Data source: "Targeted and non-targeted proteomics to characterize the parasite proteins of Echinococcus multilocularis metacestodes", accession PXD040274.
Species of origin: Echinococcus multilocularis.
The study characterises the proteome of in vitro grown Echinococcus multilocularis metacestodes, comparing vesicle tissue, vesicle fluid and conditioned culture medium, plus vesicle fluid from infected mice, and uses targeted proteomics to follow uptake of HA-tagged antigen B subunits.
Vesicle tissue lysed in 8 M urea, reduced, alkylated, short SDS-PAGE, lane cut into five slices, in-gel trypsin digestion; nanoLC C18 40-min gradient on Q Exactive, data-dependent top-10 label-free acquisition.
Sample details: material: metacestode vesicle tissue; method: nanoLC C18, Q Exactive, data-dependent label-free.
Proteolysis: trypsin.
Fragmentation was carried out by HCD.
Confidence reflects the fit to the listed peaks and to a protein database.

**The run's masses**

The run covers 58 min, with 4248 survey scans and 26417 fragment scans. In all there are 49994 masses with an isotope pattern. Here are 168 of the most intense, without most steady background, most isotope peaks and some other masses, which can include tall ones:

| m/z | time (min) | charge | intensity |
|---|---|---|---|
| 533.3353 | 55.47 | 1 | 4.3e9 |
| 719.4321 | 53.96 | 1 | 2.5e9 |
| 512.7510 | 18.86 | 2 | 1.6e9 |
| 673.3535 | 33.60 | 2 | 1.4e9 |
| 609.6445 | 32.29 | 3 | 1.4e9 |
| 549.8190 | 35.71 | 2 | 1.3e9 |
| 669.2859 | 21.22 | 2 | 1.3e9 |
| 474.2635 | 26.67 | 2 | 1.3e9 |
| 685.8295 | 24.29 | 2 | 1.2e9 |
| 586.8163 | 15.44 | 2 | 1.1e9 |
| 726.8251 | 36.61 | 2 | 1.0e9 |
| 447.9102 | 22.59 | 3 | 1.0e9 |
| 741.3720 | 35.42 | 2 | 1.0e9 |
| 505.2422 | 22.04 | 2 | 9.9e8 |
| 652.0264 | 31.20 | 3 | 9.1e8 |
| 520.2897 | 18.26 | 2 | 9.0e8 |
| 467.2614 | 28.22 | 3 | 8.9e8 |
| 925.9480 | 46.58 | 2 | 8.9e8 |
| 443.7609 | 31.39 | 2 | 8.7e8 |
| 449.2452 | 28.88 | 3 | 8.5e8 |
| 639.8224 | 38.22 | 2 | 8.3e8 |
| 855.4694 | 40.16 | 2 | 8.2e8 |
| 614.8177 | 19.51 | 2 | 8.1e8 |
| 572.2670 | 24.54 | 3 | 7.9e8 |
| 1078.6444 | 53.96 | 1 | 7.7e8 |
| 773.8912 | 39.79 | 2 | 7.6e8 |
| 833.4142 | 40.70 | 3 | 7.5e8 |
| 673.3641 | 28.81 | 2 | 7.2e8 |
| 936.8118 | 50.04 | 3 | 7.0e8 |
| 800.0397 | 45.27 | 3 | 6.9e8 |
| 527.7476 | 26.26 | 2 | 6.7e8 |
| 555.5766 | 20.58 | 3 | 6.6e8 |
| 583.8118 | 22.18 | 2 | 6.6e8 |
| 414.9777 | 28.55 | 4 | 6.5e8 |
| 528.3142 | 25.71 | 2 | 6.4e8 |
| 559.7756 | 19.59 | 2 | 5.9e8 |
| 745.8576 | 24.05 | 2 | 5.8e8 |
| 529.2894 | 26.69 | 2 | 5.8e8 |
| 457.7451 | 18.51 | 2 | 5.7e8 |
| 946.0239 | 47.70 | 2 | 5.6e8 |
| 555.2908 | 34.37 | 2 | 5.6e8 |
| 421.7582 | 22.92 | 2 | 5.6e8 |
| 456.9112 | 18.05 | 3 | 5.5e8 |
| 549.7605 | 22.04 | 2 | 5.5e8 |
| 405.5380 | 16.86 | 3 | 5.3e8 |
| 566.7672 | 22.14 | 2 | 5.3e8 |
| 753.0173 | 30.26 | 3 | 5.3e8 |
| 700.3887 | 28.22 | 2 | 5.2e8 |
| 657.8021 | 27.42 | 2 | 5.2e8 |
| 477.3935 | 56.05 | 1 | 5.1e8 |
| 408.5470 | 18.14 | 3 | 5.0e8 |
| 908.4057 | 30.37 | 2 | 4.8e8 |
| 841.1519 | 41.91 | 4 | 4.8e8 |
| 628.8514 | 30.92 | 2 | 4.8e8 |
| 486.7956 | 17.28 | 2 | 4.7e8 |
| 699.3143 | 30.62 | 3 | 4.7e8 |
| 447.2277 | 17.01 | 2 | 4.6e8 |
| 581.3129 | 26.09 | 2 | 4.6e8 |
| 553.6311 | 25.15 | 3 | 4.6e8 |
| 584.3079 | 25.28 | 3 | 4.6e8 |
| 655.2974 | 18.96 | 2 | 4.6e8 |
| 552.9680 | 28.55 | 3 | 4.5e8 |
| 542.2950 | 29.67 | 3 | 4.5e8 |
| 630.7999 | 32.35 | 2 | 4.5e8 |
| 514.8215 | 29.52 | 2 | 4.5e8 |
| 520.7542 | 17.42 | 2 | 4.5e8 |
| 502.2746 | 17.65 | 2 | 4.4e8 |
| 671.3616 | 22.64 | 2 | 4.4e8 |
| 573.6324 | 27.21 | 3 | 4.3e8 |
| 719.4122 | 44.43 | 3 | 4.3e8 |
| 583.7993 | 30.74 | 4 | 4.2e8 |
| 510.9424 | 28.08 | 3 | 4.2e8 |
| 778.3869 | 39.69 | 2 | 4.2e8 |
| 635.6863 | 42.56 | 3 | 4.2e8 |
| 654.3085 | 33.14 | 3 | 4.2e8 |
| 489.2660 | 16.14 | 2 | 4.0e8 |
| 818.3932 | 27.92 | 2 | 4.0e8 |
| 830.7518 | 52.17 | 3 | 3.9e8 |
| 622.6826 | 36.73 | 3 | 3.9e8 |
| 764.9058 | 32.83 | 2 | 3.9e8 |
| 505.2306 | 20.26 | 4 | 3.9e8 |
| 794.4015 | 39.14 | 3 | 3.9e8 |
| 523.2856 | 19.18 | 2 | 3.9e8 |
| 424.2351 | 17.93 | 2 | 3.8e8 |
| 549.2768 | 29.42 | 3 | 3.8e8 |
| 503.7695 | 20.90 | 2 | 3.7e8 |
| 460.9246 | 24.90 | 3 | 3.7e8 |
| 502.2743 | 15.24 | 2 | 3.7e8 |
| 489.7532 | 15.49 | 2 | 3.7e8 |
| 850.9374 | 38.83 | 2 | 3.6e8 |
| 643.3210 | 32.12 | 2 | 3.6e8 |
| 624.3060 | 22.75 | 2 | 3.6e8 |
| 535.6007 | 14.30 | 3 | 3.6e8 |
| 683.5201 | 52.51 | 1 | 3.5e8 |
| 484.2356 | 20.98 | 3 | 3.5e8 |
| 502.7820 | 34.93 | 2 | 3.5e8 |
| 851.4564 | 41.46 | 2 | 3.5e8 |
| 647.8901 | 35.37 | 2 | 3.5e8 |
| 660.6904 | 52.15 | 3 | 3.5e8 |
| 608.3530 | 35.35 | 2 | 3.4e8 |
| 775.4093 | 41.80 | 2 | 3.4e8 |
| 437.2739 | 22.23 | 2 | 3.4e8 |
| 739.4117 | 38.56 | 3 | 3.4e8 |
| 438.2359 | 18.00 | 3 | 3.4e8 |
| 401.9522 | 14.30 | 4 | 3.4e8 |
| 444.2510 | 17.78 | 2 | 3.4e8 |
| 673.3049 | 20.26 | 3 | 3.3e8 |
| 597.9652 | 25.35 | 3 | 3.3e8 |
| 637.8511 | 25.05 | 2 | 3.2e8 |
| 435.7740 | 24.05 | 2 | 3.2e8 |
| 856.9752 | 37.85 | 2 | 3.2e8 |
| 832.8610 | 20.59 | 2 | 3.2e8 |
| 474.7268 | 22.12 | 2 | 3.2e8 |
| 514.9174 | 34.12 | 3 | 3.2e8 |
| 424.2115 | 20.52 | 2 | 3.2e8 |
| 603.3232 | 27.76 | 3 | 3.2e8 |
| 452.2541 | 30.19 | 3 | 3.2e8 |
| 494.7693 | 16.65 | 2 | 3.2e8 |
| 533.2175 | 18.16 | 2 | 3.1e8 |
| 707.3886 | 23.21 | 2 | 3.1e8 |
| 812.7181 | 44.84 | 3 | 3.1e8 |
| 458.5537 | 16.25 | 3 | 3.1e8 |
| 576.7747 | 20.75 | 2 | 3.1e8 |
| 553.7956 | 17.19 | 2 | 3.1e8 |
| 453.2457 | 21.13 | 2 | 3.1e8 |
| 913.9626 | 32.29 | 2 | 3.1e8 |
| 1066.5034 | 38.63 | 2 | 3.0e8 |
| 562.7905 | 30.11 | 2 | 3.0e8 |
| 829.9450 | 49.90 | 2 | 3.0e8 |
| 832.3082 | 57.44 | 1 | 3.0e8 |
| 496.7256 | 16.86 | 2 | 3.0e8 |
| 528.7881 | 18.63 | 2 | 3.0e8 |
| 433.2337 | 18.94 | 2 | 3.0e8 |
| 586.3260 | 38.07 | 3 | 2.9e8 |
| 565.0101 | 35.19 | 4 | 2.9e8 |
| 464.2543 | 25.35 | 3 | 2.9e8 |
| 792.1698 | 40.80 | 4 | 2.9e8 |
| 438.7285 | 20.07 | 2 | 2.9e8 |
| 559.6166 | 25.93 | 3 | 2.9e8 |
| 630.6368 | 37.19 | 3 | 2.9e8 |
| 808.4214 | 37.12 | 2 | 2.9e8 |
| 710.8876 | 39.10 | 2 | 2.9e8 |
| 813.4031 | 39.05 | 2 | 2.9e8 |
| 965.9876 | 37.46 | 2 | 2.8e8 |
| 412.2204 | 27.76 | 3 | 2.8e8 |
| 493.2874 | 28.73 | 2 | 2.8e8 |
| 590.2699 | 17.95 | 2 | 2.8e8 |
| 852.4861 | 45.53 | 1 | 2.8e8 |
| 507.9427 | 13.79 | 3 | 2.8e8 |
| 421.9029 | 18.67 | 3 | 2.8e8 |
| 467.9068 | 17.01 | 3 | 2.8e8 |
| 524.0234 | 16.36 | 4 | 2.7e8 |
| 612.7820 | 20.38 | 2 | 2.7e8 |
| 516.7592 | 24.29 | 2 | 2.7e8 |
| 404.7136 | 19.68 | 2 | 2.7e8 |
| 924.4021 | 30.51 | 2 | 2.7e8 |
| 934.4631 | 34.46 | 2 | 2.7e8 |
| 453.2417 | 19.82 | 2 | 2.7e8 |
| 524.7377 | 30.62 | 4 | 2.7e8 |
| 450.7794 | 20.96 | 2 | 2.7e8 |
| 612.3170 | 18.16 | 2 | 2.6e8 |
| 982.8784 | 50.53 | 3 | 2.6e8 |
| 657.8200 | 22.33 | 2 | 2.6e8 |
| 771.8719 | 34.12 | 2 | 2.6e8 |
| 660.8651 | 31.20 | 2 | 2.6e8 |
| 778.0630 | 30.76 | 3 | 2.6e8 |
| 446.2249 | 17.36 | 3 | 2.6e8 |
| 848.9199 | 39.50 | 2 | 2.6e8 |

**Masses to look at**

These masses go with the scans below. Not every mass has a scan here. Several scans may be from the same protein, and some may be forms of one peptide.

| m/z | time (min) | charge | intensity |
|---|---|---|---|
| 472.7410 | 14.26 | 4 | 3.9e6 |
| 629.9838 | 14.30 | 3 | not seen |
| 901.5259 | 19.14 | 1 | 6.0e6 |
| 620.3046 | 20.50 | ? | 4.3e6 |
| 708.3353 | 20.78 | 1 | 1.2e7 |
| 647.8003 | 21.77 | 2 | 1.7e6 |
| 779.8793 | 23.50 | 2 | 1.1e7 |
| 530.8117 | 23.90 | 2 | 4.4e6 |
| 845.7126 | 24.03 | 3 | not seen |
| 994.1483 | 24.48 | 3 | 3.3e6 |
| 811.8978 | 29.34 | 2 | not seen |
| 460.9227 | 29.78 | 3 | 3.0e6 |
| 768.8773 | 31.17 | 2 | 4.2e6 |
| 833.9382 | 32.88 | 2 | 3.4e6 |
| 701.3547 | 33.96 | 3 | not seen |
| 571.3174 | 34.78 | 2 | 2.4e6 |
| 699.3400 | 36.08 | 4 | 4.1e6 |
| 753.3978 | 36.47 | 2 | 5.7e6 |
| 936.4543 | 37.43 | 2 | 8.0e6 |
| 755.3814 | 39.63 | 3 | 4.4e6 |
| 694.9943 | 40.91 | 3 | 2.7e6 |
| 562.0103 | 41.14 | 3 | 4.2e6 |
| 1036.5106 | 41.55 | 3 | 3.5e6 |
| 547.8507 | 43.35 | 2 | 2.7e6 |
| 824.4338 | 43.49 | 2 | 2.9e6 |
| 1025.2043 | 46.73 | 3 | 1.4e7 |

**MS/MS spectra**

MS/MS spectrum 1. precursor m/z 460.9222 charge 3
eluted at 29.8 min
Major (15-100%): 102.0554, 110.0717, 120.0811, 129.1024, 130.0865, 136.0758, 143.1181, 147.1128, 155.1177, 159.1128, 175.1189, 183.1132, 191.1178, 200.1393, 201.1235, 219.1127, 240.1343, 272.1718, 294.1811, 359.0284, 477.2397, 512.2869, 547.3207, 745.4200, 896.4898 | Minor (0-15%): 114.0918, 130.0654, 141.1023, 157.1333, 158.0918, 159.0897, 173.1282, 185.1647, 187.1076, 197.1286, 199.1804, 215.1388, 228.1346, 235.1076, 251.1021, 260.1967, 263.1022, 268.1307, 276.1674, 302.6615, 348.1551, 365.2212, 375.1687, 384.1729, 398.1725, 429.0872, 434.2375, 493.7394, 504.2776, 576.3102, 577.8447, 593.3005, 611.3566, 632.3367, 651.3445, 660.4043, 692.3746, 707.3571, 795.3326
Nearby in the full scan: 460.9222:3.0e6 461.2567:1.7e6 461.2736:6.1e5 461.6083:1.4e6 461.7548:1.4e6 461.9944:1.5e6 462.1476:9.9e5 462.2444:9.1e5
Peptide candidates:
1. NLEKPSTVFAFK (confident)
Assignments: 102.0554 imm. E | 120.0811 imm. F | 129.1024 y1-H2O | 130.0865 y1-NH3 | 147.1128 y1 | 183.1132 y3(2+) | 200.1393 a2 | 228.1346 b2 | 294.1811 y2 | 365.2212 y3 | 504.2776 y9-NH3(2+) | 512.2869 y4 | 611.3566 y5 | 651.3445 b6-H2O | 896.4898 y8

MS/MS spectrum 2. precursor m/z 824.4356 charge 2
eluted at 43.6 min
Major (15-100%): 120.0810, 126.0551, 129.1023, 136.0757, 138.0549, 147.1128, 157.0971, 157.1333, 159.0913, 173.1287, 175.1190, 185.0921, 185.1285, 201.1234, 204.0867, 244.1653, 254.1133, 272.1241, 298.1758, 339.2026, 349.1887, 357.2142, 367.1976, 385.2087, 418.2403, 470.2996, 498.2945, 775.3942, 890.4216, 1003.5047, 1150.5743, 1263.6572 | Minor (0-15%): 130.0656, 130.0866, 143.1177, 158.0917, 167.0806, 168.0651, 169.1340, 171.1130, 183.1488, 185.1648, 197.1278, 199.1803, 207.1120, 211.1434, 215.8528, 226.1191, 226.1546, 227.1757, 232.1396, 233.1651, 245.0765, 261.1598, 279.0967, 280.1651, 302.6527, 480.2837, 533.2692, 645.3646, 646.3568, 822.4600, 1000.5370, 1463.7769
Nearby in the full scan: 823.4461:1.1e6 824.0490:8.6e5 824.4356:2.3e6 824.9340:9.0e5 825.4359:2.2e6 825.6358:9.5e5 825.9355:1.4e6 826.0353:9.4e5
Peptide candidates:
1. SPSIIFIDEIDSVGR (confident)
Assignments: 120.0810 imm. F | 157.0971 a2 | 158.0917 y1-NH3 | 167.0806 b2-H2O | 173.1287 internal-SI-CO | 175.1190 y1 | 185.0921 b2 | 199.1803 internal-II-CO | 201.1234 internal-SI | 227.1757 internal-II | 232.1396 y2 | 233.1651 internal-IF-CO | 245.0765 internal-DE | 254.1133 b3-H2O | 261.1598 internal-IF | 272.1241 b3 | 280.1651 internal-PSI-H2O | 298.1758 internal-PSI | 357.2142 a4 | 367.1976 b4-H2O | 385.2087 b4 | 418.2403 y4 | 470.2996 a5 | 480.2837 b5-H2O | 498.2945 b5 | 533.2692 y5 | 645.3646 b6 | 646.3568 y6 | 775.3942 y7 | 890.4216 y8 | 1003.5047 y9 | 1150.5743 y10 | 1263.6572 y11 | 1463.7769 y13

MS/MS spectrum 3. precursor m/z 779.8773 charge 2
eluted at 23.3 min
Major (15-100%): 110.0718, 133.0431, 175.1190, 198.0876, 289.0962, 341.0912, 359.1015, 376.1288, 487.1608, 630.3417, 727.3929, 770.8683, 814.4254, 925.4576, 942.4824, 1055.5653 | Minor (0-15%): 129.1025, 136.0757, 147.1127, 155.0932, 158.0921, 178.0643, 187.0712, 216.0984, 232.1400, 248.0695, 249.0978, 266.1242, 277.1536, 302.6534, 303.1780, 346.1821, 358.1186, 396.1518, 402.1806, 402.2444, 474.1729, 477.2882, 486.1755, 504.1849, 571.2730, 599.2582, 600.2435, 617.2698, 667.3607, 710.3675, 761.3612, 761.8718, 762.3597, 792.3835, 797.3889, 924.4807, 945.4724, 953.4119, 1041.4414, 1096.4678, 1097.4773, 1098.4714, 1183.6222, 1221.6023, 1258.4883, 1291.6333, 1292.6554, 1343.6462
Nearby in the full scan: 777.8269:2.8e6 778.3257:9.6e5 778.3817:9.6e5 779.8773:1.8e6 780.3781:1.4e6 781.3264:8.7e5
Peptide candidates:
1. QSC(cam)QLQSPPMVQR (confident)
Assignments: 133.0431 imm. C(cam) | 158.0921 y1-NH3 | 175.1190 y1 | 198.0876 b2-H2O | 216.0984 b2 | 248.0695 internal-SC(cam) | 289.0962 internal-C(cam)Q | 303.1780 y2 | 358.1186 b3-H2O | 359.1015 b3-NH3 | 376.1288 b3 | 402.1806 internal-C(cam)QL | 402.2444 y3 | 486.1755 b4-H2O | 487.1608 b4-NH3 | 504.1849 b4 | 599.2582 b5-H2O | 600.2435 b5-NH3 | 617.2698 b5 | 630.3417 y5 | 710.3675 y6-NH3 | 727.3929 y6 | 770.8683 prec-H2O(2+) | 797.3889 y7-NH3 | 814.4254 y7 | 924.4807 y8-H2O | 925.4576 y8-NH3 | 942.4824 y8 | 1055.5653 y9 | 1183.6222 y10 | 1343.6462 y11

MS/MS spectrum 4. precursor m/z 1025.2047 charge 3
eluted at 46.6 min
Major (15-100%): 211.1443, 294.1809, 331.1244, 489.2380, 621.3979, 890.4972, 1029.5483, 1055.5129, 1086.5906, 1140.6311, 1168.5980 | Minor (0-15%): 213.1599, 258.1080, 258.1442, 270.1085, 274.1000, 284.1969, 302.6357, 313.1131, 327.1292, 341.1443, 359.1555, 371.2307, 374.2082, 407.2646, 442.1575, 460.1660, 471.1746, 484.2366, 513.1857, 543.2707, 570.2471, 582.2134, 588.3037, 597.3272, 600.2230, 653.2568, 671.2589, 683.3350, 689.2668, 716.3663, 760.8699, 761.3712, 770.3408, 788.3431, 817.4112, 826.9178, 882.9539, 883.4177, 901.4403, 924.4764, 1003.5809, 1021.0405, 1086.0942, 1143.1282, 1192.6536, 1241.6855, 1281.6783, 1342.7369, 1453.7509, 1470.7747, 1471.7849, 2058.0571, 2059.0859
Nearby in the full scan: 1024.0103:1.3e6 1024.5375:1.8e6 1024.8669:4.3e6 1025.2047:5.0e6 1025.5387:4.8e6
Peptide candidates:
1. AEGTGDSAVLLPIYDVQTTHIPGDTLLFK at M+2 (confident)
Assignments: 211.1443 internal-LP | 213.1599 internal-VL | 258.1080 b3 | 258.1442 internal-SAV | 270.1085 internal-PGD | 284.1969 internal-AVL | 294.1809 y2 | 331.1244 internal-GTGD | 341.1443 b4-H2O | 359.1555 b4 | 371.2307 internal-SAVL | 374.2082 internal-PIY | 407.2646 y3 | 484.2366 internal-PGDTL | 513.1857 b6-H2O | 588.3037 internal-PIYDV | 597.3272 internal-PGDTLL | 600.2230 b7-H2O | 621.3979 y5 | 671.2589 b8-H2O | 689.2668 b8 | 770.3408 b9-H2O | 788.3431 b9 | 883.4177 b10-H2O | 890.4972 y8 | 901.4403 b10 | 924.4764 y16(2+) | 1003.5809 y9 | 1021.0405 y18-NH3(2+) | 1029.5483 y18(2+) | 1086.0942 y19(2+) | 1086.5906 y19(2+)+i | 1140.6311 y10 | 1168.5980 b23(2+) | 1241.6855 y11 | 1342.7369 y12 | 1453.7509 y13-NH3 | 1470.7747 y13 | 1471.7849 y13+i | 2058.0571 y18

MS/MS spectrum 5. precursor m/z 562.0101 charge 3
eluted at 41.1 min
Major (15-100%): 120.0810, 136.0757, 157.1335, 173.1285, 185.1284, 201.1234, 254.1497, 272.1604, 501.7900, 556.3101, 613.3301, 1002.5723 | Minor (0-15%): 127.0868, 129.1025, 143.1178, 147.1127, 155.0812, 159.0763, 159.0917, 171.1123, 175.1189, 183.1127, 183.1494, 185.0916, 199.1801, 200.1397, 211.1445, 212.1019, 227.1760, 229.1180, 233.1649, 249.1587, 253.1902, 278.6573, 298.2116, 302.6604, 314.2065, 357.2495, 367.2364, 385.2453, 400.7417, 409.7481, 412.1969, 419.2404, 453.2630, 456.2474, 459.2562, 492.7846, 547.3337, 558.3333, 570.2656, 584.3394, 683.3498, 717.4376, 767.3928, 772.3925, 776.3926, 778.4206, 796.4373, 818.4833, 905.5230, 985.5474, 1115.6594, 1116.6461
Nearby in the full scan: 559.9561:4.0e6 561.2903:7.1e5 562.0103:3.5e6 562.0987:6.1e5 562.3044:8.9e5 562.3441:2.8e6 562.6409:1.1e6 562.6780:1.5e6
Peptide candidates:
1. ALIASLLPSTGLKPFR (confident)
Assignments: 120.0810 imm. F | 143.1178 internal-GL-CO | 157.1335 a2 | 159.0763 internal-AS | 171.1123 internal-GL | 173.1285 internal-SL-CO | 175.1189 y1 | 183.1127 internal-SL-H2O | 183.1494 internal-LP-CO | 185.0916 internal-PS | 185.1284 b2 | 199.1801 internal-LI-CO | 201.1234 internal-SL | 211.1445 internal-LP | 227.1760 internal-LI | 254.1497 internal-IAS-H2O | 272.1604 internal-IAS | 298.2116 b3 | 314.2065 internal-SLL | 385.2453 internal-LIAS | 400.7417 y7-H2O(2+) | 409.7481 y7(2+) | 419.2404 y3 | 453.2630 y8(2+) | 456.2474 internal-PSTGL | 492.7846 y9-H2O(2+) | 501.7900 y9(2+) | 547.3337 y4 | 558.3333 y10(2+) | 584.3394 internal-PSTGLK | 717.4376 y6 | 818.4833 y7 | 905.5230 y8 | 985.5474 y9-NH3 | 1002.5723 y9 | 1115.6594 y10

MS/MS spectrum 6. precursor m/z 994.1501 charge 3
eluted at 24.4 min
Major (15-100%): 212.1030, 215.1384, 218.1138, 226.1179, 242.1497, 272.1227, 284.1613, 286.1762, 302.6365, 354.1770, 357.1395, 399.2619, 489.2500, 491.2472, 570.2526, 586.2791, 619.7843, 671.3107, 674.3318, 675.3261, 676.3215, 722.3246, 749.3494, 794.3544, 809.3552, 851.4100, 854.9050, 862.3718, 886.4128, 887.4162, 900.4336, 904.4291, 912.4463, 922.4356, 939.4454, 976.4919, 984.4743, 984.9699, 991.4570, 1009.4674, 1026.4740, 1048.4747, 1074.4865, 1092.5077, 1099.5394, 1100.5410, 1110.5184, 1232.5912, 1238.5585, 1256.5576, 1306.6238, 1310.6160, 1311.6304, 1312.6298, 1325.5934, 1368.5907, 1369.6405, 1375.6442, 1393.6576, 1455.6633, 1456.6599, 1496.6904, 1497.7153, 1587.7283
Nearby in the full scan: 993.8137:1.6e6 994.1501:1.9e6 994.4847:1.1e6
Peptide candidates:
1. AAEAQNHSLSTPVSPSGDTKPQQSETIQA at M+1 (fairly confident)
Assignments: 218.1138 y2 | 272.1227 b3 | 284.1613 internal-PVS | 354.1770 internal-PQQ | 357.1395 internal-PSGD | 570.2526 internal-PQQSE | 586.2791 internal-PSGDTK | 722.3246 b7 | 809.3552 b8 | 886.4128 y8-H2O | 887.4162 y8-NH3 | 904.4291 y8 | 922.4356 b9 | 984.4743 y9-NH3 | 991.4570 b10-H2O | 1009.4674 b10 | 1092.5077 b11-H2O | 1110.5184 b11 | 1306.6238 b13 | 1310.6160 y25-NH3(2+) | 1375.6442 b14-H2O | 1393.6576 b14

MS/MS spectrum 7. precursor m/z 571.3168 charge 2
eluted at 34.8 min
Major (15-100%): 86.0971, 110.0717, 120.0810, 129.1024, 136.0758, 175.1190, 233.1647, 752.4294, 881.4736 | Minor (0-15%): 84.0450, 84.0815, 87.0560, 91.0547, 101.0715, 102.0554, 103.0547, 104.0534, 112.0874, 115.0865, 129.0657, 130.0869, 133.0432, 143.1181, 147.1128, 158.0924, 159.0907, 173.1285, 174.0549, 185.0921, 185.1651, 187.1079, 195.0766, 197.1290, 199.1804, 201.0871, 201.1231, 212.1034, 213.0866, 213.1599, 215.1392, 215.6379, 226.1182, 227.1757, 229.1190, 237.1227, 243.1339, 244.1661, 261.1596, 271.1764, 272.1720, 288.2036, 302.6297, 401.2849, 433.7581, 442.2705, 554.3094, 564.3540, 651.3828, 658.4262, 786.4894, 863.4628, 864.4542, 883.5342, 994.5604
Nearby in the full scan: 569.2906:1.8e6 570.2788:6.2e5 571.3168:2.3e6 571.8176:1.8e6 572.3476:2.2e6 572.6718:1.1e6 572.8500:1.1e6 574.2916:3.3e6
Peptide candidates:
1. FLETSYLLR (confident)
Assignments: 84.0450 imm. E-H2O | 86.0971 imm. L/I | 102.0554 imm. E | 112.0874 imm. R-NH3 | 120.0810 imm. F | 136.0758 imm. Y | 158.0924 y1-NH3 | 175.1190 y1 | 199.1804 internal-LL-CO | 215.1392 internal-LE-CO | 227.1757 internal-LL | 233.1647 a2 | 243.1339 internal-LE | 261.1596 b2 | 271.1764 y2-NH3 | 288.2036 y2 | 401.2849 y3 | 564.3540 y4 | 651.3828 y5 | 752.4294 y6 | 863.4628 y7-H2O | 864.4542 y7-NH3 | 881.4736 y7 | 994.5604 y8

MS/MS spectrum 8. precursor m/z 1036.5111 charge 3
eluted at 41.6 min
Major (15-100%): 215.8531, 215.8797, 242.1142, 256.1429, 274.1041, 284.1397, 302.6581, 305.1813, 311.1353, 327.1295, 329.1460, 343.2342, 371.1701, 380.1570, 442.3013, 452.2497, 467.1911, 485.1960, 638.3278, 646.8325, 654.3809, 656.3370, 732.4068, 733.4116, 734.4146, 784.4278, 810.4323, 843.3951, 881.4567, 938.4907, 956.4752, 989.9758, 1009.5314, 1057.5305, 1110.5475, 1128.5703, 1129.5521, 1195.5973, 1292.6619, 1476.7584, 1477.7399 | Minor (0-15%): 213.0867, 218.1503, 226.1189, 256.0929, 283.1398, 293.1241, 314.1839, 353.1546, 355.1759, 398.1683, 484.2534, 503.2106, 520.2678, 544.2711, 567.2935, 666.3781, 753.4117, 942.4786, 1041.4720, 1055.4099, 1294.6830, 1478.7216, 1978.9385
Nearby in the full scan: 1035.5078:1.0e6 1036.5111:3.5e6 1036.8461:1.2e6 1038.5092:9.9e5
Peptide candidates:
1. DASAKPSWLTAPGSSSSPSPWAGAGSTLFSAK at M+1 (confident)
Assignments: 218.1503 y2 | 226.1189 internal-APG | 242.1142 internal-PGS | 256.0929 b3-H2O | 256.1429 internal-PW-CO | 274.1041 b3 | 284.1397 internal-PW | 305.1813 y3 | 327.1295 b4-H2O | 329.1460 internal-PGSS | 355.1759 internal-PWA | 371.1701 internal-PSW | 452.2497 y4 | 484.2534 internal-PSWL | 503.2106 internal-PGSSSS | 520.2678 b10-H2O(2+) | 638.3278 y13-NH3(2+) | 646.8325 y13(2+) | 656.3370 internal-PSWLTA | 666.3781 y6 | 753.4117 y7 | 810.4323 y8 | 843.3951 b8 | 881.4567 y9 | 938.4907 y10 | 956.4752 b9 | 989.9758 y21(2+) | 1009.5314 y11 | 1057.5305 b10 | 1110.5475 b11-H2O | 1128.5703 b11 | 1195.5973 y12 | 1292.6619 y13 | 1476.7584 y15 | 1978.9385 y21

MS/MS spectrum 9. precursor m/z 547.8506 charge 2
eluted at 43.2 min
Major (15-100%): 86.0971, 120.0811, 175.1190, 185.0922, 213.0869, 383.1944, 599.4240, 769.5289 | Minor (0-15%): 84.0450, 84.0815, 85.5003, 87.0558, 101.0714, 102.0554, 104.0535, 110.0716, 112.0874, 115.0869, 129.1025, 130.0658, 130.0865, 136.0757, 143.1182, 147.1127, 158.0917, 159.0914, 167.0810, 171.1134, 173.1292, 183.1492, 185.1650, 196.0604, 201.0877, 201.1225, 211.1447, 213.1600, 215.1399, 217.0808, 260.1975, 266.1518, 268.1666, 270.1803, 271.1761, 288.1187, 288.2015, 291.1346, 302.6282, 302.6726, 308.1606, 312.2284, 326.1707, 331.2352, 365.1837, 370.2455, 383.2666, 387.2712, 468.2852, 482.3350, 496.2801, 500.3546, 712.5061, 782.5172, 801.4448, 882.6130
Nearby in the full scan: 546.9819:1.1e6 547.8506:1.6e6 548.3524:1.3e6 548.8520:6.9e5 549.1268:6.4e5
Peptide candidates:
1. DPLGIVLVIR (confident)
Assignments: 86.0971 imm. L/I | 112.0874 imm. R-NH3 | 143.1182 internal-LG-CO | 158.0917 y1-NH3 | 171.1134 internal-LG | 175.1190 y1 | 183.1492 internal-PL-CO | 185.0922 a2 | 185.1650 internal-IV-CO | 211.1447 internal-PL | 213.0869 b2 | 213.1600 internal-IV | 268.1666 internal-PLG | 270.1803 internal-GIV | 271.1761 y2-NH3 | 288.2015 y2 | 308.1606 b3-H2O | 312.2284 internal-VLV | 326.1707 b3 | 365.1837 b4-H2O | 370.2455 y3-NH3 | 383.1944 b4 | 383.2666 internal-LGIV | 387.2712 y3 | 496.2801 b5 | 500.3546 y4 | 599.4240 y5 | 712.5061 y6 | 769.5289 y7 | 882.6130 y8

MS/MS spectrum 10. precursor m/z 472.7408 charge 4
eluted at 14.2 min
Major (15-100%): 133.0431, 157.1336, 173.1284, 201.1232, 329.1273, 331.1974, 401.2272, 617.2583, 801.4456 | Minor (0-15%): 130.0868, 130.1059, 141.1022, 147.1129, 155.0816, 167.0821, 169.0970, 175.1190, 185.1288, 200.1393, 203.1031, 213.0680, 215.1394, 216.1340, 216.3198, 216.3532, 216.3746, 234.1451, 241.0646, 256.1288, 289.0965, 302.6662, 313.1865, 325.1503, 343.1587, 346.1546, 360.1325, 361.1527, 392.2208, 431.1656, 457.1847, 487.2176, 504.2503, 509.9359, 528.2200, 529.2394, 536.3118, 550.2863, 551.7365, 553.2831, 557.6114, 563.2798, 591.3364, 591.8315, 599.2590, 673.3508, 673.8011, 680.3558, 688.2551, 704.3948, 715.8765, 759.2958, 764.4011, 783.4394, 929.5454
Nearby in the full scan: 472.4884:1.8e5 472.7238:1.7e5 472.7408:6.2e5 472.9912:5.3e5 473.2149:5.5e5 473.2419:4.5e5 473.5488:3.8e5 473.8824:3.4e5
Peptide candidates:
1. TVC(cam)PAC(cam)QAAKPGTSKPSK (confident)
Assignments: 130.0868 y1-NH3 | 133.0431 imm. C(cam) | 141.1022 internal-PA-CO | 147.1129 y1 | 155.0816 internal-PG | 169.0970 internal-PA | 173.1284 a2 | 200.1393 internal-AK | 201.1232 b2 | 216.1340 y2-H2O | 234.1451 y2 | 256.1288 internal-PGT | 289.0965 internal-C(cam)Q | 313.1865 y3-H2O | 329.1273 internal-C(cam)PA | 331.1974 y3 | 343.1587 internal-PGTS | 360.1325 internal-AC(cam)Q | 361.1527 b3 | 392.2208 y8-H2O(2+) | 401.2272 y8(2+) | 457.1847 internal-PAC(cam)Q | 509.9359 y15(3+) | 528.2200 internal-PAC(cam)QA | 529.2394 b5 | 536.3118 y11(2+) | 563.2798 y16(3+) | 591.3364 y12-H2O(2+) | 591.8315 y12-NH3(2+) | 599.2590 internal-PAC(cam)QAA | 680.3558 y13(2+) | 704.3948 y7 | 715.8765 y14(2+) | 764.4011 y15(2+) | 783.4394 y8-H2O | 801.4456 y8 | 929.5454 y9

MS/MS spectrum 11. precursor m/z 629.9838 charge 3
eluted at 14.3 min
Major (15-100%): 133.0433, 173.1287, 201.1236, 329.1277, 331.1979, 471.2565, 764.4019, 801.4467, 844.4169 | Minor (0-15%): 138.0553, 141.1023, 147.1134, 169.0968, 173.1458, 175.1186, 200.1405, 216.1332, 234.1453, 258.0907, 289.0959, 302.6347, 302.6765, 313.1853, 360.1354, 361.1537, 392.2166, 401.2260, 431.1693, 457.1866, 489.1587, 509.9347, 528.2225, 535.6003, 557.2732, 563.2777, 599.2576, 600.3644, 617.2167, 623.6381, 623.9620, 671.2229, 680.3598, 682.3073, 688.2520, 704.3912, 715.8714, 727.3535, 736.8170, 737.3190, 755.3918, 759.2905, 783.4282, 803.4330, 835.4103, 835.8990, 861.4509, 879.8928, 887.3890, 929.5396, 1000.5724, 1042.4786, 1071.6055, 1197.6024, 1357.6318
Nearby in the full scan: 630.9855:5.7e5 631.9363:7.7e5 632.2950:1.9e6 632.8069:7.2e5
The same neutral mass as scan 10, at another charge and at about the same time. Recurring here: that scan's y8, y8(2+), y9, y13(2+), y14(2+), y15(2+), y15(3+) and y16(3+).
Peptide candidates:
1. TVC(cam)PAC(cam)QAAKPGTSKPSK (confident)
Assignments: 133.0433 imm. C(cam) | 141.1023 internal-PA-CO | 147.1134 y1 | 169.0968 internal-PA | 173.1287 a2 | 200.1405 internal-AK | 201.1236 b2 | 216.1332 y2-H2O | 234.1453 y2 | 258.0907 internal-C(cam)P | 289.0959 internal-C(cam)Q | 313.1853 y3-H2O | 329.1277 internal-C(cam)PA | 331.1979 y3 | 360.1354 internal-AC(cam)Q | 361.1537 b3 | 392.2166 y8-H2O(2+) | 401.2260 y8(2+) | 431.1693 internal-AC(cam)QA | 457.1866 internal-PAC(cam)Q | 471.2565 internal-PGTSK | 489.1587 internal-C(cam)PAC(cam) | 509.9347 y15(3+) | 528.2225 internal-PAC(cam)QA | 563.2777 y16(3+) | 599.2576 internal-PAC(cam)QAA | 680.3598 y13(2+) | 704.3912 y7 | 715.8714 y14(2+) | 755.3918 y15-H2O(2+) | 764.4019 y15(2+) | 783.4282 y8-H2O | 801.4467 y8 | 835.4103 y16-H2O(2+) | 835.8990 y16-NH3(2+) | 844.4169 y16(2+) | 929.5396 y9 | 1000.5724 y10 | 1071.6055 y11

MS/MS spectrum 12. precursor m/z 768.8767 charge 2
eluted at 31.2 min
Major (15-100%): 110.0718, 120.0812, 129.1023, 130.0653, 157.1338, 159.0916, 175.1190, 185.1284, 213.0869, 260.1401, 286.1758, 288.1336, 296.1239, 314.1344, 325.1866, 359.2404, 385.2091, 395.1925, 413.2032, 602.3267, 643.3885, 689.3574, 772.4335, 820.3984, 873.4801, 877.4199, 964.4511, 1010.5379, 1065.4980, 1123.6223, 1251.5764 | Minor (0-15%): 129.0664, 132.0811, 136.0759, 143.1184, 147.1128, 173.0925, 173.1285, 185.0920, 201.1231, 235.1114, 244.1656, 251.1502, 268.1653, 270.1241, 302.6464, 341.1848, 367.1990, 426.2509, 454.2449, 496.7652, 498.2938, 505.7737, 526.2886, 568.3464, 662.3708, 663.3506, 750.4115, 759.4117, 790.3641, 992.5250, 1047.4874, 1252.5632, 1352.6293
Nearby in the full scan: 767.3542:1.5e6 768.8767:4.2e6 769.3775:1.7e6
Peptide candidates:
1. LATWTSGMSGADIAR (confident)
Assignments: 129.0664 internal-GA | 157.1338 a2 | 159.0916 imm. W | 173.0925 internal-AT | 175.1190 y1 | 185.1284 b2 | 260.1401 internal-TW-CO | 268.1653 b3-H2O | 270.1241 internal-TW-H2O | 286.1758 b3 | 288.1336 internal-TW | 359.2404 y3 | 454.2449 b4-H2O | 602.3267 y6 | 689.3574 y7 | 820.3984 y8 | 877.4199 y9 | 964.4511 y10 | 1047.4874 y11-H2O | 1065.4980 y11 | 1251.5764 y12 | 1352.6293 y13

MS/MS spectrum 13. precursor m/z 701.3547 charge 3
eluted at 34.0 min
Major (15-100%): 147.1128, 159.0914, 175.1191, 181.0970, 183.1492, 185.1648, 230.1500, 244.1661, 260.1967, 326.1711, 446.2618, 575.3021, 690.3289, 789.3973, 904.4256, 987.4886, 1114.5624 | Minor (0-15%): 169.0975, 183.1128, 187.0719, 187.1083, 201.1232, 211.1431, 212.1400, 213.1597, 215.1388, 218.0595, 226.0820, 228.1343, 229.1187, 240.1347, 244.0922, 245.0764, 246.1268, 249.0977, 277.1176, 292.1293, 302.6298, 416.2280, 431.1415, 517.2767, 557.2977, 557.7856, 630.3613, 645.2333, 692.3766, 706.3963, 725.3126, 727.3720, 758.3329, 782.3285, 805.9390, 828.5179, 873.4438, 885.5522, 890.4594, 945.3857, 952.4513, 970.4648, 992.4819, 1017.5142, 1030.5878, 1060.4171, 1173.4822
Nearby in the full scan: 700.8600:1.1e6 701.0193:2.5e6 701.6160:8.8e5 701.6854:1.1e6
Peptide candidates:
1. TKWTLNENPIDVDEGELK at M+1 (confident)
Assignments: 147.1128 y1 | 159.0914 imm. W | 183.1492 internal-PI-CO | 187.0719 internal-EG | 201.1232 internal-ID-CO | 211.1431 internal-PI | 212.1400 b2-H2O | 215.1388 internal-TL | 226.0820 internal-NE-H2O | 228.1343 internal-LN | 229.1187 internal-ID | 230.1500 b2 | 244.0922 internal-NE | 245.0764 internal-DE | 260.1967 y2 | 326.1711 internal-PID | 416.2280 b3 | 431.1415 internal-DEGE | 446.2618 y4 | 517.2767 b4 | 557.2977 y5-H2O | 557.7856 y10(2+) | 575.3021 y5 | 630.3613 b5 | 690.3289 y6 | 727.3720 b6-NH3 | 789.3973 y7 | 873.4438 b7 | 904.4256 y8 | 970.4648 b8-NH3 | 987.4886 b8 | 1017.5142 y9 | 1114.5624 y10

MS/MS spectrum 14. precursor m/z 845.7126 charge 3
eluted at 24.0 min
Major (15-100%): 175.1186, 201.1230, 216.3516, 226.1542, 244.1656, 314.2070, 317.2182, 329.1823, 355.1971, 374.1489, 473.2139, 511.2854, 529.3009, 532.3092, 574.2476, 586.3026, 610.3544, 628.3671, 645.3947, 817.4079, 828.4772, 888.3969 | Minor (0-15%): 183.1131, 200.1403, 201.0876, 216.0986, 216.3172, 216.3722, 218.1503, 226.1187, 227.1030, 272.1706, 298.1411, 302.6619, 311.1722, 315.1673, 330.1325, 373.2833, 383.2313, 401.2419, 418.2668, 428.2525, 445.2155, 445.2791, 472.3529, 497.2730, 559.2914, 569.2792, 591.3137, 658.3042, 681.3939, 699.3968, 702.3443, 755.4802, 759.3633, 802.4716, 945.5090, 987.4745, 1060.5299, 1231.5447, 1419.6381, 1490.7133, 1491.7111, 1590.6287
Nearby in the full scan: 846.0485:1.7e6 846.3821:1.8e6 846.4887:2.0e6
Peptide candidates:
1. KAEEAETEVEDDEDKPEAFEPK (confident)
Assignments: 183.1131 b2-NH3 | 200.1403 b2 | 226.1542 y2-H2O | 244.1656 y2 | 298.1411 internal-PEA | 311.1722 b3-H2O | 329.1823 b3 | 330.1325 internal-AEE | 355.1971 y3-H2O | 574.2476 internal-PEAFE | 591.3137 y5 | 658.3042 b6 | 702.3443 y6-H2O | 759.3633 b7 | 817.4079 y7 | 888.3969 b8 | 945.5090 y8 | 987.4745 b9 | 1060.5299 y9 | 1231.5447 b11 | 1419.6381 y12 | 1590.6287 b14

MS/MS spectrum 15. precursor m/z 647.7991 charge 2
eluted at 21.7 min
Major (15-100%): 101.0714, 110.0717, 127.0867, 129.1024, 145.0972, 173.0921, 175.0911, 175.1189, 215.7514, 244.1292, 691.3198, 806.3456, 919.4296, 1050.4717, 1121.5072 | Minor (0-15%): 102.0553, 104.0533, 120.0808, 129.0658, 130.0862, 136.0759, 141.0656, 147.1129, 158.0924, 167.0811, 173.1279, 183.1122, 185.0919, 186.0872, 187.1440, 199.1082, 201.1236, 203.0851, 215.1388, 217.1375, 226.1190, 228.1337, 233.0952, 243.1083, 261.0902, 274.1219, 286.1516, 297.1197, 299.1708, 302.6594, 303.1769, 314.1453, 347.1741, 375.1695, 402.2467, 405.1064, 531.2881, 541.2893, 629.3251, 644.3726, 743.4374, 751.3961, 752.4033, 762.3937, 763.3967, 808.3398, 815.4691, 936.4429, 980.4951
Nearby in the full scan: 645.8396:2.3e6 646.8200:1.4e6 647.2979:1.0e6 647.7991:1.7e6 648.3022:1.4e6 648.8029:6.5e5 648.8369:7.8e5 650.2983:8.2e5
Peptide candidates:
1. TAAMIDC(cam)EVQR at M+1 (confident)
Assignments: 101.0714 imm. Q | 102.0553 imm. E | 104.0533 imm. M | 145.0972 a2 | 158.0924 y1-NH3 | 173.0921 b2 | 175.0911 internal-AM-CO | 175.1189 y1 | 203.0851 internal-AM | 226.1190 b3-H2O | 228.1337 internal-VQ | 244.1292 b3 | 274.1219 internal-AAM | 286.1516 y2-NH3 | 303.1769 y2 | 347.1741 a4 | 375.1695 b4 | 402.2467 y3 | 405.1064 internal-DC(cam)E | 531.2881 y4 | 691.3198 y5 | 806.3456 y6 | 919.4296 y7 | 1050.4717 y8 | 1121.5072 y9

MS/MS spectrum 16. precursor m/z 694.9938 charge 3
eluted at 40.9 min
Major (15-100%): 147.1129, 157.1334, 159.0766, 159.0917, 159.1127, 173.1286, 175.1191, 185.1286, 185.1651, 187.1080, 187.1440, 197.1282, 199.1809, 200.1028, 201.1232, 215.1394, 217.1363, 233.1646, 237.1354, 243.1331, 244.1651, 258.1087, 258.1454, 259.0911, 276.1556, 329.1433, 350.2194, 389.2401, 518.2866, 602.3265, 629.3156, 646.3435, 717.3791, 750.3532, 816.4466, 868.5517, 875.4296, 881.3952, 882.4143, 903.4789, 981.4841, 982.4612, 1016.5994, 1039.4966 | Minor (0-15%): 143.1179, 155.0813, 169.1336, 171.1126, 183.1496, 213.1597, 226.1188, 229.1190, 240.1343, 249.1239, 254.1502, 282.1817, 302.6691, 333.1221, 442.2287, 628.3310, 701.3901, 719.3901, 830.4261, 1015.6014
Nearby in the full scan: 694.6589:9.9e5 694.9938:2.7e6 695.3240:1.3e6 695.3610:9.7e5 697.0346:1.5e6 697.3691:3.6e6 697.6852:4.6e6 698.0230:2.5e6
Peptide candidates:
1. AGSWTC(cam)ATC(cam)ALSVAQELEK at M+1 (fairly confident)
Assignments: 147.1129 y1 | 159.0917 imm. W | 258.1454 y2-H2O | 276.1556 y2 | 329.1433 internal-AQE | 333.1221 internal-TC(cam)A | 389.2401 y3 | 442.2287 internal-AQEL | 518.2866 y4 | 628.3310 y5-H2O | 629.3156 y5-NH3 | 646.3435 y5 | 717.3791 y6 | 816.4466 y7 | 903.4789 y8

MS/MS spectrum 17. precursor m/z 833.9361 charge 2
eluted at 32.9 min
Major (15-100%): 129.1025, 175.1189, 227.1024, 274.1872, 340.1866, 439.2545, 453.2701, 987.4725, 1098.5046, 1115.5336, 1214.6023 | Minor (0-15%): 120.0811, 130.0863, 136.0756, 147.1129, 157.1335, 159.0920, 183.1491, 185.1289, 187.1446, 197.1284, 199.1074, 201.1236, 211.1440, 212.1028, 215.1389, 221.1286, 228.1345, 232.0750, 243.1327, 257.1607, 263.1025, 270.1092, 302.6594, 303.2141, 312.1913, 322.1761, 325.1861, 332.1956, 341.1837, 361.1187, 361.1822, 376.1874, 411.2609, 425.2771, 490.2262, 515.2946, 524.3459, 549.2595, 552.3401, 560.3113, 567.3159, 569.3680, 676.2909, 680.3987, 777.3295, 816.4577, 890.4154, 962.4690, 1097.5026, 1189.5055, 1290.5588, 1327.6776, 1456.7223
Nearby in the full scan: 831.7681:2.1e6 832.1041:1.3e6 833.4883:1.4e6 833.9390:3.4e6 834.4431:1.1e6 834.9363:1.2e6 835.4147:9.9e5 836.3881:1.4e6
Peptide candidates:
1. LPELVQPITGEEGER (confident)
Assignments: 175.1189 y1 | 183.1491 a2 | 187.1446 internal-IT-CO | 197.1284 internal-IT-H2O | 199.1074 internal-PE-CO | 211.1440 b2 | 215.1389 internal-IT | 227.1024 internal-PE | 228.1345 internal-VQ | 243.1327 internal-EL | 312.1913 a3 | 322.1761 b3-H2O | 325.1861 internal-VQP | 340.1866 b3 | 361.1822 y3 | 425.2771 a4 | 439.2545 internal-PELV | 453.2701 b4 | 490.2262 y4 | 524.3459 a5 | 549.2595 y10-H2O(2+) | 552.3401 b5 | 567.3159 internal-PELVQ | 676.2909 y6 | 680.3987 b6 | 777.3295 y7 | 890.4154 y8 | 987.4725 y9 | 1098.5046 y10-NH3 | 1115.5336 y10 | 1214.6023 y11 | 1327.6776 y12 | 1456.7223 y13

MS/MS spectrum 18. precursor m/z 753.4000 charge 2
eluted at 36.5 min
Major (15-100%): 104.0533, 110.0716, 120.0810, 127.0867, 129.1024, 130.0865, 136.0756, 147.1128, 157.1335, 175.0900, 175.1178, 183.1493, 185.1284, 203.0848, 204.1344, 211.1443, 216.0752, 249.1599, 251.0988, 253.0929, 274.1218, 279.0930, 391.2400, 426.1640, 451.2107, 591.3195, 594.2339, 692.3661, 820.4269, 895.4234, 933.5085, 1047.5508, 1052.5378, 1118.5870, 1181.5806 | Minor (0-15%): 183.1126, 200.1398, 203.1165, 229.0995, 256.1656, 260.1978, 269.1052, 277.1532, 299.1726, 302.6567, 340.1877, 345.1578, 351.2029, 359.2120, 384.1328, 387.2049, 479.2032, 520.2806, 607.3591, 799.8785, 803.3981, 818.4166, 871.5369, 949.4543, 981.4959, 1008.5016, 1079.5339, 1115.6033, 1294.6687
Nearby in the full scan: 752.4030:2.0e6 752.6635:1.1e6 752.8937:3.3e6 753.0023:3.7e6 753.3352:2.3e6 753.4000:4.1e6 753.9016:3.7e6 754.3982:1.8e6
Peptide candidates:
1. LPLEASATDFTLAR at M+1 (leaning)
Assignments: 120.0810 imm. F | 175.1178 y1 | 183.1493 a2 | 211.1443 b2 | 607.3591 y5 | 981.4959 y9 | 1052.5378 y10 | 1181.5806 y11 | 1294.6687 y12

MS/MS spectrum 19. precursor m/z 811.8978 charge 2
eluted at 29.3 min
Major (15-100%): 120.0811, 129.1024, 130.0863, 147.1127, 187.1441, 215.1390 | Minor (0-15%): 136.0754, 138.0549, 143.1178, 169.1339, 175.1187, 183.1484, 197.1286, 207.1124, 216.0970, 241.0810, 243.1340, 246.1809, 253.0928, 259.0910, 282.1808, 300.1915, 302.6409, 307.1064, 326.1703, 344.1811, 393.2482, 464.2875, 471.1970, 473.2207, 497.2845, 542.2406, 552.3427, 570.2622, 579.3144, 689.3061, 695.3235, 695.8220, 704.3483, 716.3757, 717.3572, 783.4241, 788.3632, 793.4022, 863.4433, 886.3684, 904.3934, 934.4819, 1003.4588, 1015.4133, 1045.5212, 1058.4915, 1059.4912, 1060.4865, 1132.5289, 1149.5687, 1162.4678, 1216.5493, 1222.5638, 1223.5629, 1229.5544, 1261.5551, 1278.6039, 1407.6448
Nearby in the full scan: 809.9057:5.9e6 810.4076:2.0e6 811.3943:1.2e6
Peptide candidates:
1. TLEESQAFHDAFVK at M+1 (confident)
Assignments: 120.0811 imm. F | 129.1024 y1-H2O | 130.0863 y1-NH3 | 147.1127 y1 | 187.1441 a2 | 197.1286 b2-H2O | 215.1390 b2 | 216.0970 internal-SQ | 241.0810 internal-EE-H2O | 243.1340 internal-LE | 246.1809 y2 | 253.0928 internal-HD | 259.0910 internal-EE | 326.1703 b3-H2O | 344.1811 b3 | 393.2482 y3 | 464.2875 y4 | 471.1970 internal-AFHD | 473.2207 b4 | 542.2406 b5-H2O | 579.3144 y5 | 695.3235 y12-H2O(2+) | 695.8220 y12-NH3(2+) | 716.3757 y6 | 863.4433 y7 | 934.4819 y8 | 1045.5212 y9-NH3 | 1132.5289 y10-NH3 | 1149.5687 y10 | 1229.5544 b11 | 1278.6039 y11 | 1407.6448 y12

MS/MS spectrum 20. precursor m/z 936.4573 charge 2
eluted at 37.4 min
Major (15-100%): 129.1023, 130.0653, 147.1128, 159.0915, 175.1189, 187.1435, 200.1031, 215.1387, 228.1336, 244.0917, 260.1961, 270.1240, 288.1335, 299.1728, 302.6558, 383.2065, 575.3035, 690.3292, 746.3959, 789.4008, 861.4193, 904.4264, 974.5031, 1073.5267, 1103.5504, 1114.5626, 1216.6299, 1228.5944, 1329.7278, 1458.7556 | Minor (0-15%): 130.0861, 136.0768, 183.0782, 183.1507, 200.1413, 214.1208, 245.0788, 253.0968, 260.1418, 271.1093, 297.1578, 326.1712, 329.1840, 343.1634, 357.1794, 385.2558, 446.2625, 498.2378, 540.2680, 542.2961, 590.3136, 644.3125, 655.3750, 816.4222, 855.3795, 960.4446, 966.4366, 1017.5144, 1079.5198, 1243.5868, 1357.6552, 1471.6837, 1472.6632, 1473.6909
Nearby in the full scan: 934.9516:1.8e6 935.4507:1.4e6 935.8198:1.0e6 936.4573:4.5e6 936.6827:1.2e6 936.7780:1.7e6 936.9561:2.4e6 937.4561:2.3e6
Peptide candidates:
1. WTLNENPIDVDEGELK (confident)
Assignments: 129.1023 y1-H2O | 130.0861 y1-NH3 | 147.1128 y1 | 159.0915 imm. W | 260.1418 a2 | 260.1961 y2 | 270.1240 b2-H2O | 288.1335 b2 | 326.1712 internal-PID | 329.1840 internal-TLN | 357.1794 internal-LNE | 383.2065 b3-H2O | 446.2625 y4 | 498.2378 b4-NH3 | 540.2680 internal-PIDVD | 575.3035 y5 | 644.3125 b5 | 690.3292 y6 | 789.4008 y7 | 904.4264 y8 | 1017.5144 y9 | 1114.5626 y10 | 1228.5944 y11 | 1357.6552 y12 | 1471.6837 y13

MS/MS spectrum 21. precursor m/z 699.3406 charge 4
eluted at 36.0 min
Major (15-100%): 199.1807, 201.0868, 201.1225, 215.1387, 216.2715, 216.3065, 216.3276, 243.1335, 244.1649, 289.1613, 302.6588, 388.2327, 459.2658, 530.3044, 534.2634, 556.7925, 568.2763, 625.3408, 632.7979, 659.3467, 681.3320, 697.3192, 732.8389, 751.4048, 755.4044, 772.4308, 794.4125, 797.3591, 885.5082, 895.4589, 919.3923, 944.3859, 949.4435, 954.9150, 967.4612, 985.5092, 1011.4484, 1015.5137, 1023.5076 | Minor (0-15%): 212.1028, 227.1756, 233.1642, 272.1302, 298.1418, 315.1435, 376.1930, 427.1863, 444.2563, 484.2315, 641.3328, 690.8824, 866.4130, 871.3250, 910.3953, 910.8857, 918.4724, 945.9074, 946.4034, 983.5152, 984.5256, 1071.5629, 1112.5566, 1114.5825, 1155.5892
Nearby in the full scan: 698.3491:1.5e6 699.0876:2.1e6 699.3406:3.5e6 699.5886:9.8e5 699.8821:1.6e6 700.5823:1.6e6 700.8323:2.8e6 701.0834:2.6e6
Peptide candidates:
1. HSQREDLTPAEEAEEDALLEAAVNR at M+1 (confident)
Assignments: 199.1807 internal-LL-CO | 201.0868 internal-AE | 215.1387 internal-LT | 227.1756 internal-LL | 243.1335 internal-LE | 289.1613 y2 | 298.1418 internal-PAE | 388.2327 y3 | 459.2658 y4 | 484.2315 b8(2+) | 530.3044 y5 | 568.2763 b10(2+) | 632.7979 b11(2+) | 641.3328 y6-H2O | 659.3467 y6 | 697.3192 b12(2+) | 732.8389 b13(2+) | 755.4044 y7-NH3 | 772.4308 y7 | 797.3591 b14(2+) | 866.4130 b7 | 885.5082 y8 | 910.3953 b16-H2O(2+) | 910.8857 b16-NH3(2+) | 919.3923 b16(2+) | 945.9074 b17-H2O(2+) | 946.4034 b17-NH3(2+) | 949.4435 b8-H2O | 954.9150 b17(2+) | 967.4612 b8 | 1011.4484 b18(2+)

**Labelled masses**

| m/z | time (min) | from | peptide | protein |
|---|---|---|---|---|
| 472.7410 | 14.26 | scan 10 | TVC(cam)PAC(cam)QAAKPGTSKPSK | E3 SUMO protein ligase RanBP2 (A0A068Y9F1) |
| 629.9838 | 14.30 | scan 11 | TVC(cam)PAC(cam)QAAKPGTSKPSK | E3 SUMO protein ligase RanBP2 (A0A068Y9F1) |
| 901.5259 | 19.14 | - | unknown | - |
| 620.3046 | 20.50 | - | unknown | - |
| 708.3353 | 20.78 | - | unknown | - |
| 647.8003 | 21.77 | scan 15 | TAAMIDC(cam)EVQR at M+1 | Paraplegin (A0A068YHB9) |
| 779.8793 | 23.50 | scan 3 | QSC(cam)QLQSPPMVQR | Ig-like (A0A068Y247) |
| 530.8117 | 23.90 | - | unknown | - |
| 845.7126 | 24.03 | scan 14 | KAEEAETEVEDDEDKPEAFEPK | E3 SUMO protein ligase RanBP2 (A0A068Y9F1) |
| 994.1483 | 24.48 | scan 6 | AAEAQNHSLSTPVSPSGDTKPQQSETIQA at M+1 | Ig-like (A0A068Y247) |
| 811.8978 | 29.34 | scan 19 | TLEESQAFHDAFVK at M+1 | E3 SUMO protein ligase RanBP2 (A0A068Y9F1) |
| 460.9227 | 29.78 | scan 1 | NLEKPSTVFAFK | E3 SUMO protein ligase RanBP2 (A0A068Y9F1) |
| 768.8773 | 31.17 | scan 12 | LATWTSGMSGADIAR | Paraplegin (A0A068YHB9) |
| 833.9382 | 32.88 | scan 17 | LPELVQPITGEEGER | E3 SUMO protein ligase RanBP2 (A0A068Y9F1) |
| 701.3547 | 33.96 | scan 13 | TKWTLNENPIDVDEGELK at M+1 | Ig-like (A0A068Y247) |
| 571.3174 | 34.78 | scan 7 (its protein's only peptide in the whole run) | FLETSYLLR | Protein FAM73B (A0A068YEM4) (rests on one peptide) |
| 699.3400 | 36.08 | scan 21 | HSQREDLTPAEEAEEDALLEAAVNR at M+1 | E3 SUMO protein ligase RanBP2 (A0A068Y9F1) |
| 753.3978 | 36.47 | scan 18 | LPLEASATDFTLAR at M+1 (uncertain) | E3 SUMO protein ligase RanBP2 (A0A068Y9F1), if the peptide is right |
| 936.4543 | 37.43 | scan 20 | WTLNENPIDVDEGELK | Ig-like (A0A068Y247) |
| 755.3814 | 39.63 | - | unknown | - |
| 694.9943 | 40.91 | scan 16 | AGSWTC(cam)ATC(cam)ALSVAQELEK at M+1 | E3 SUMO protein ligase RanBP2 (A0A068Y9F1) |
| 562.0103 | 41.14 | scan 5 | ALIASLLPSTGLKPFR | Paraplegin (A0A068YHB9) |
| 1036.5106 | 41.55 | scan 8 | DASAKPSWLTAPGSSSSPSPWAGAGSTLFSAK at M+1 | E3 SUMO protein ligase RanBP2 (A0A068Y9F1) |
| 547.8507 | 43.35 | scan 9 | DPLGIVLVIR | Ig-like (A0A068Y247) |
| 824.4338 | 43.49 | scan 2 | SPSIIFIDEIDSVGR | Paraplegin (A0A068YHB9) |
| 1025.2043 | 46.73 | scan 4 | AEGTGDSAVLLPIYDVQTTHIPGDTLLFK at M+2 | Ig-like (A0A068Y247) |

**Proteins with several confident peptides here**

- Scans 1, 8, 10, 11, 14, 16, 17, 19 and 21: 8 peptides of E3 SUMO protein ligase RanBP2 (EmuJ_000906500, A0A068Y9F1). These scans cover residues 998-1019, 1029-1043, 1202-1220, 1328-1339, 1506-1519, 1577-1601, 1663-1680 and 1707-1738 of its 1920 residues. Scan 18 may belong here too.
- Scans 2, 5, 12 and 15: 4 peptides of Paraplegin (EmuJ_000927200, A0A068YHB9). These scans cover residues 386-400, 499-513, 571-586 and 693-703 of its 759 residues.
- Scans 3, 4, 6, 9, 13 and 20: 6 peptides of Ig-like (EmuJ_000318750, A0A068Y247). These scans cover residues 66-83, 91-100, 124-136, 169-197 and 265-293 of its 293 residues.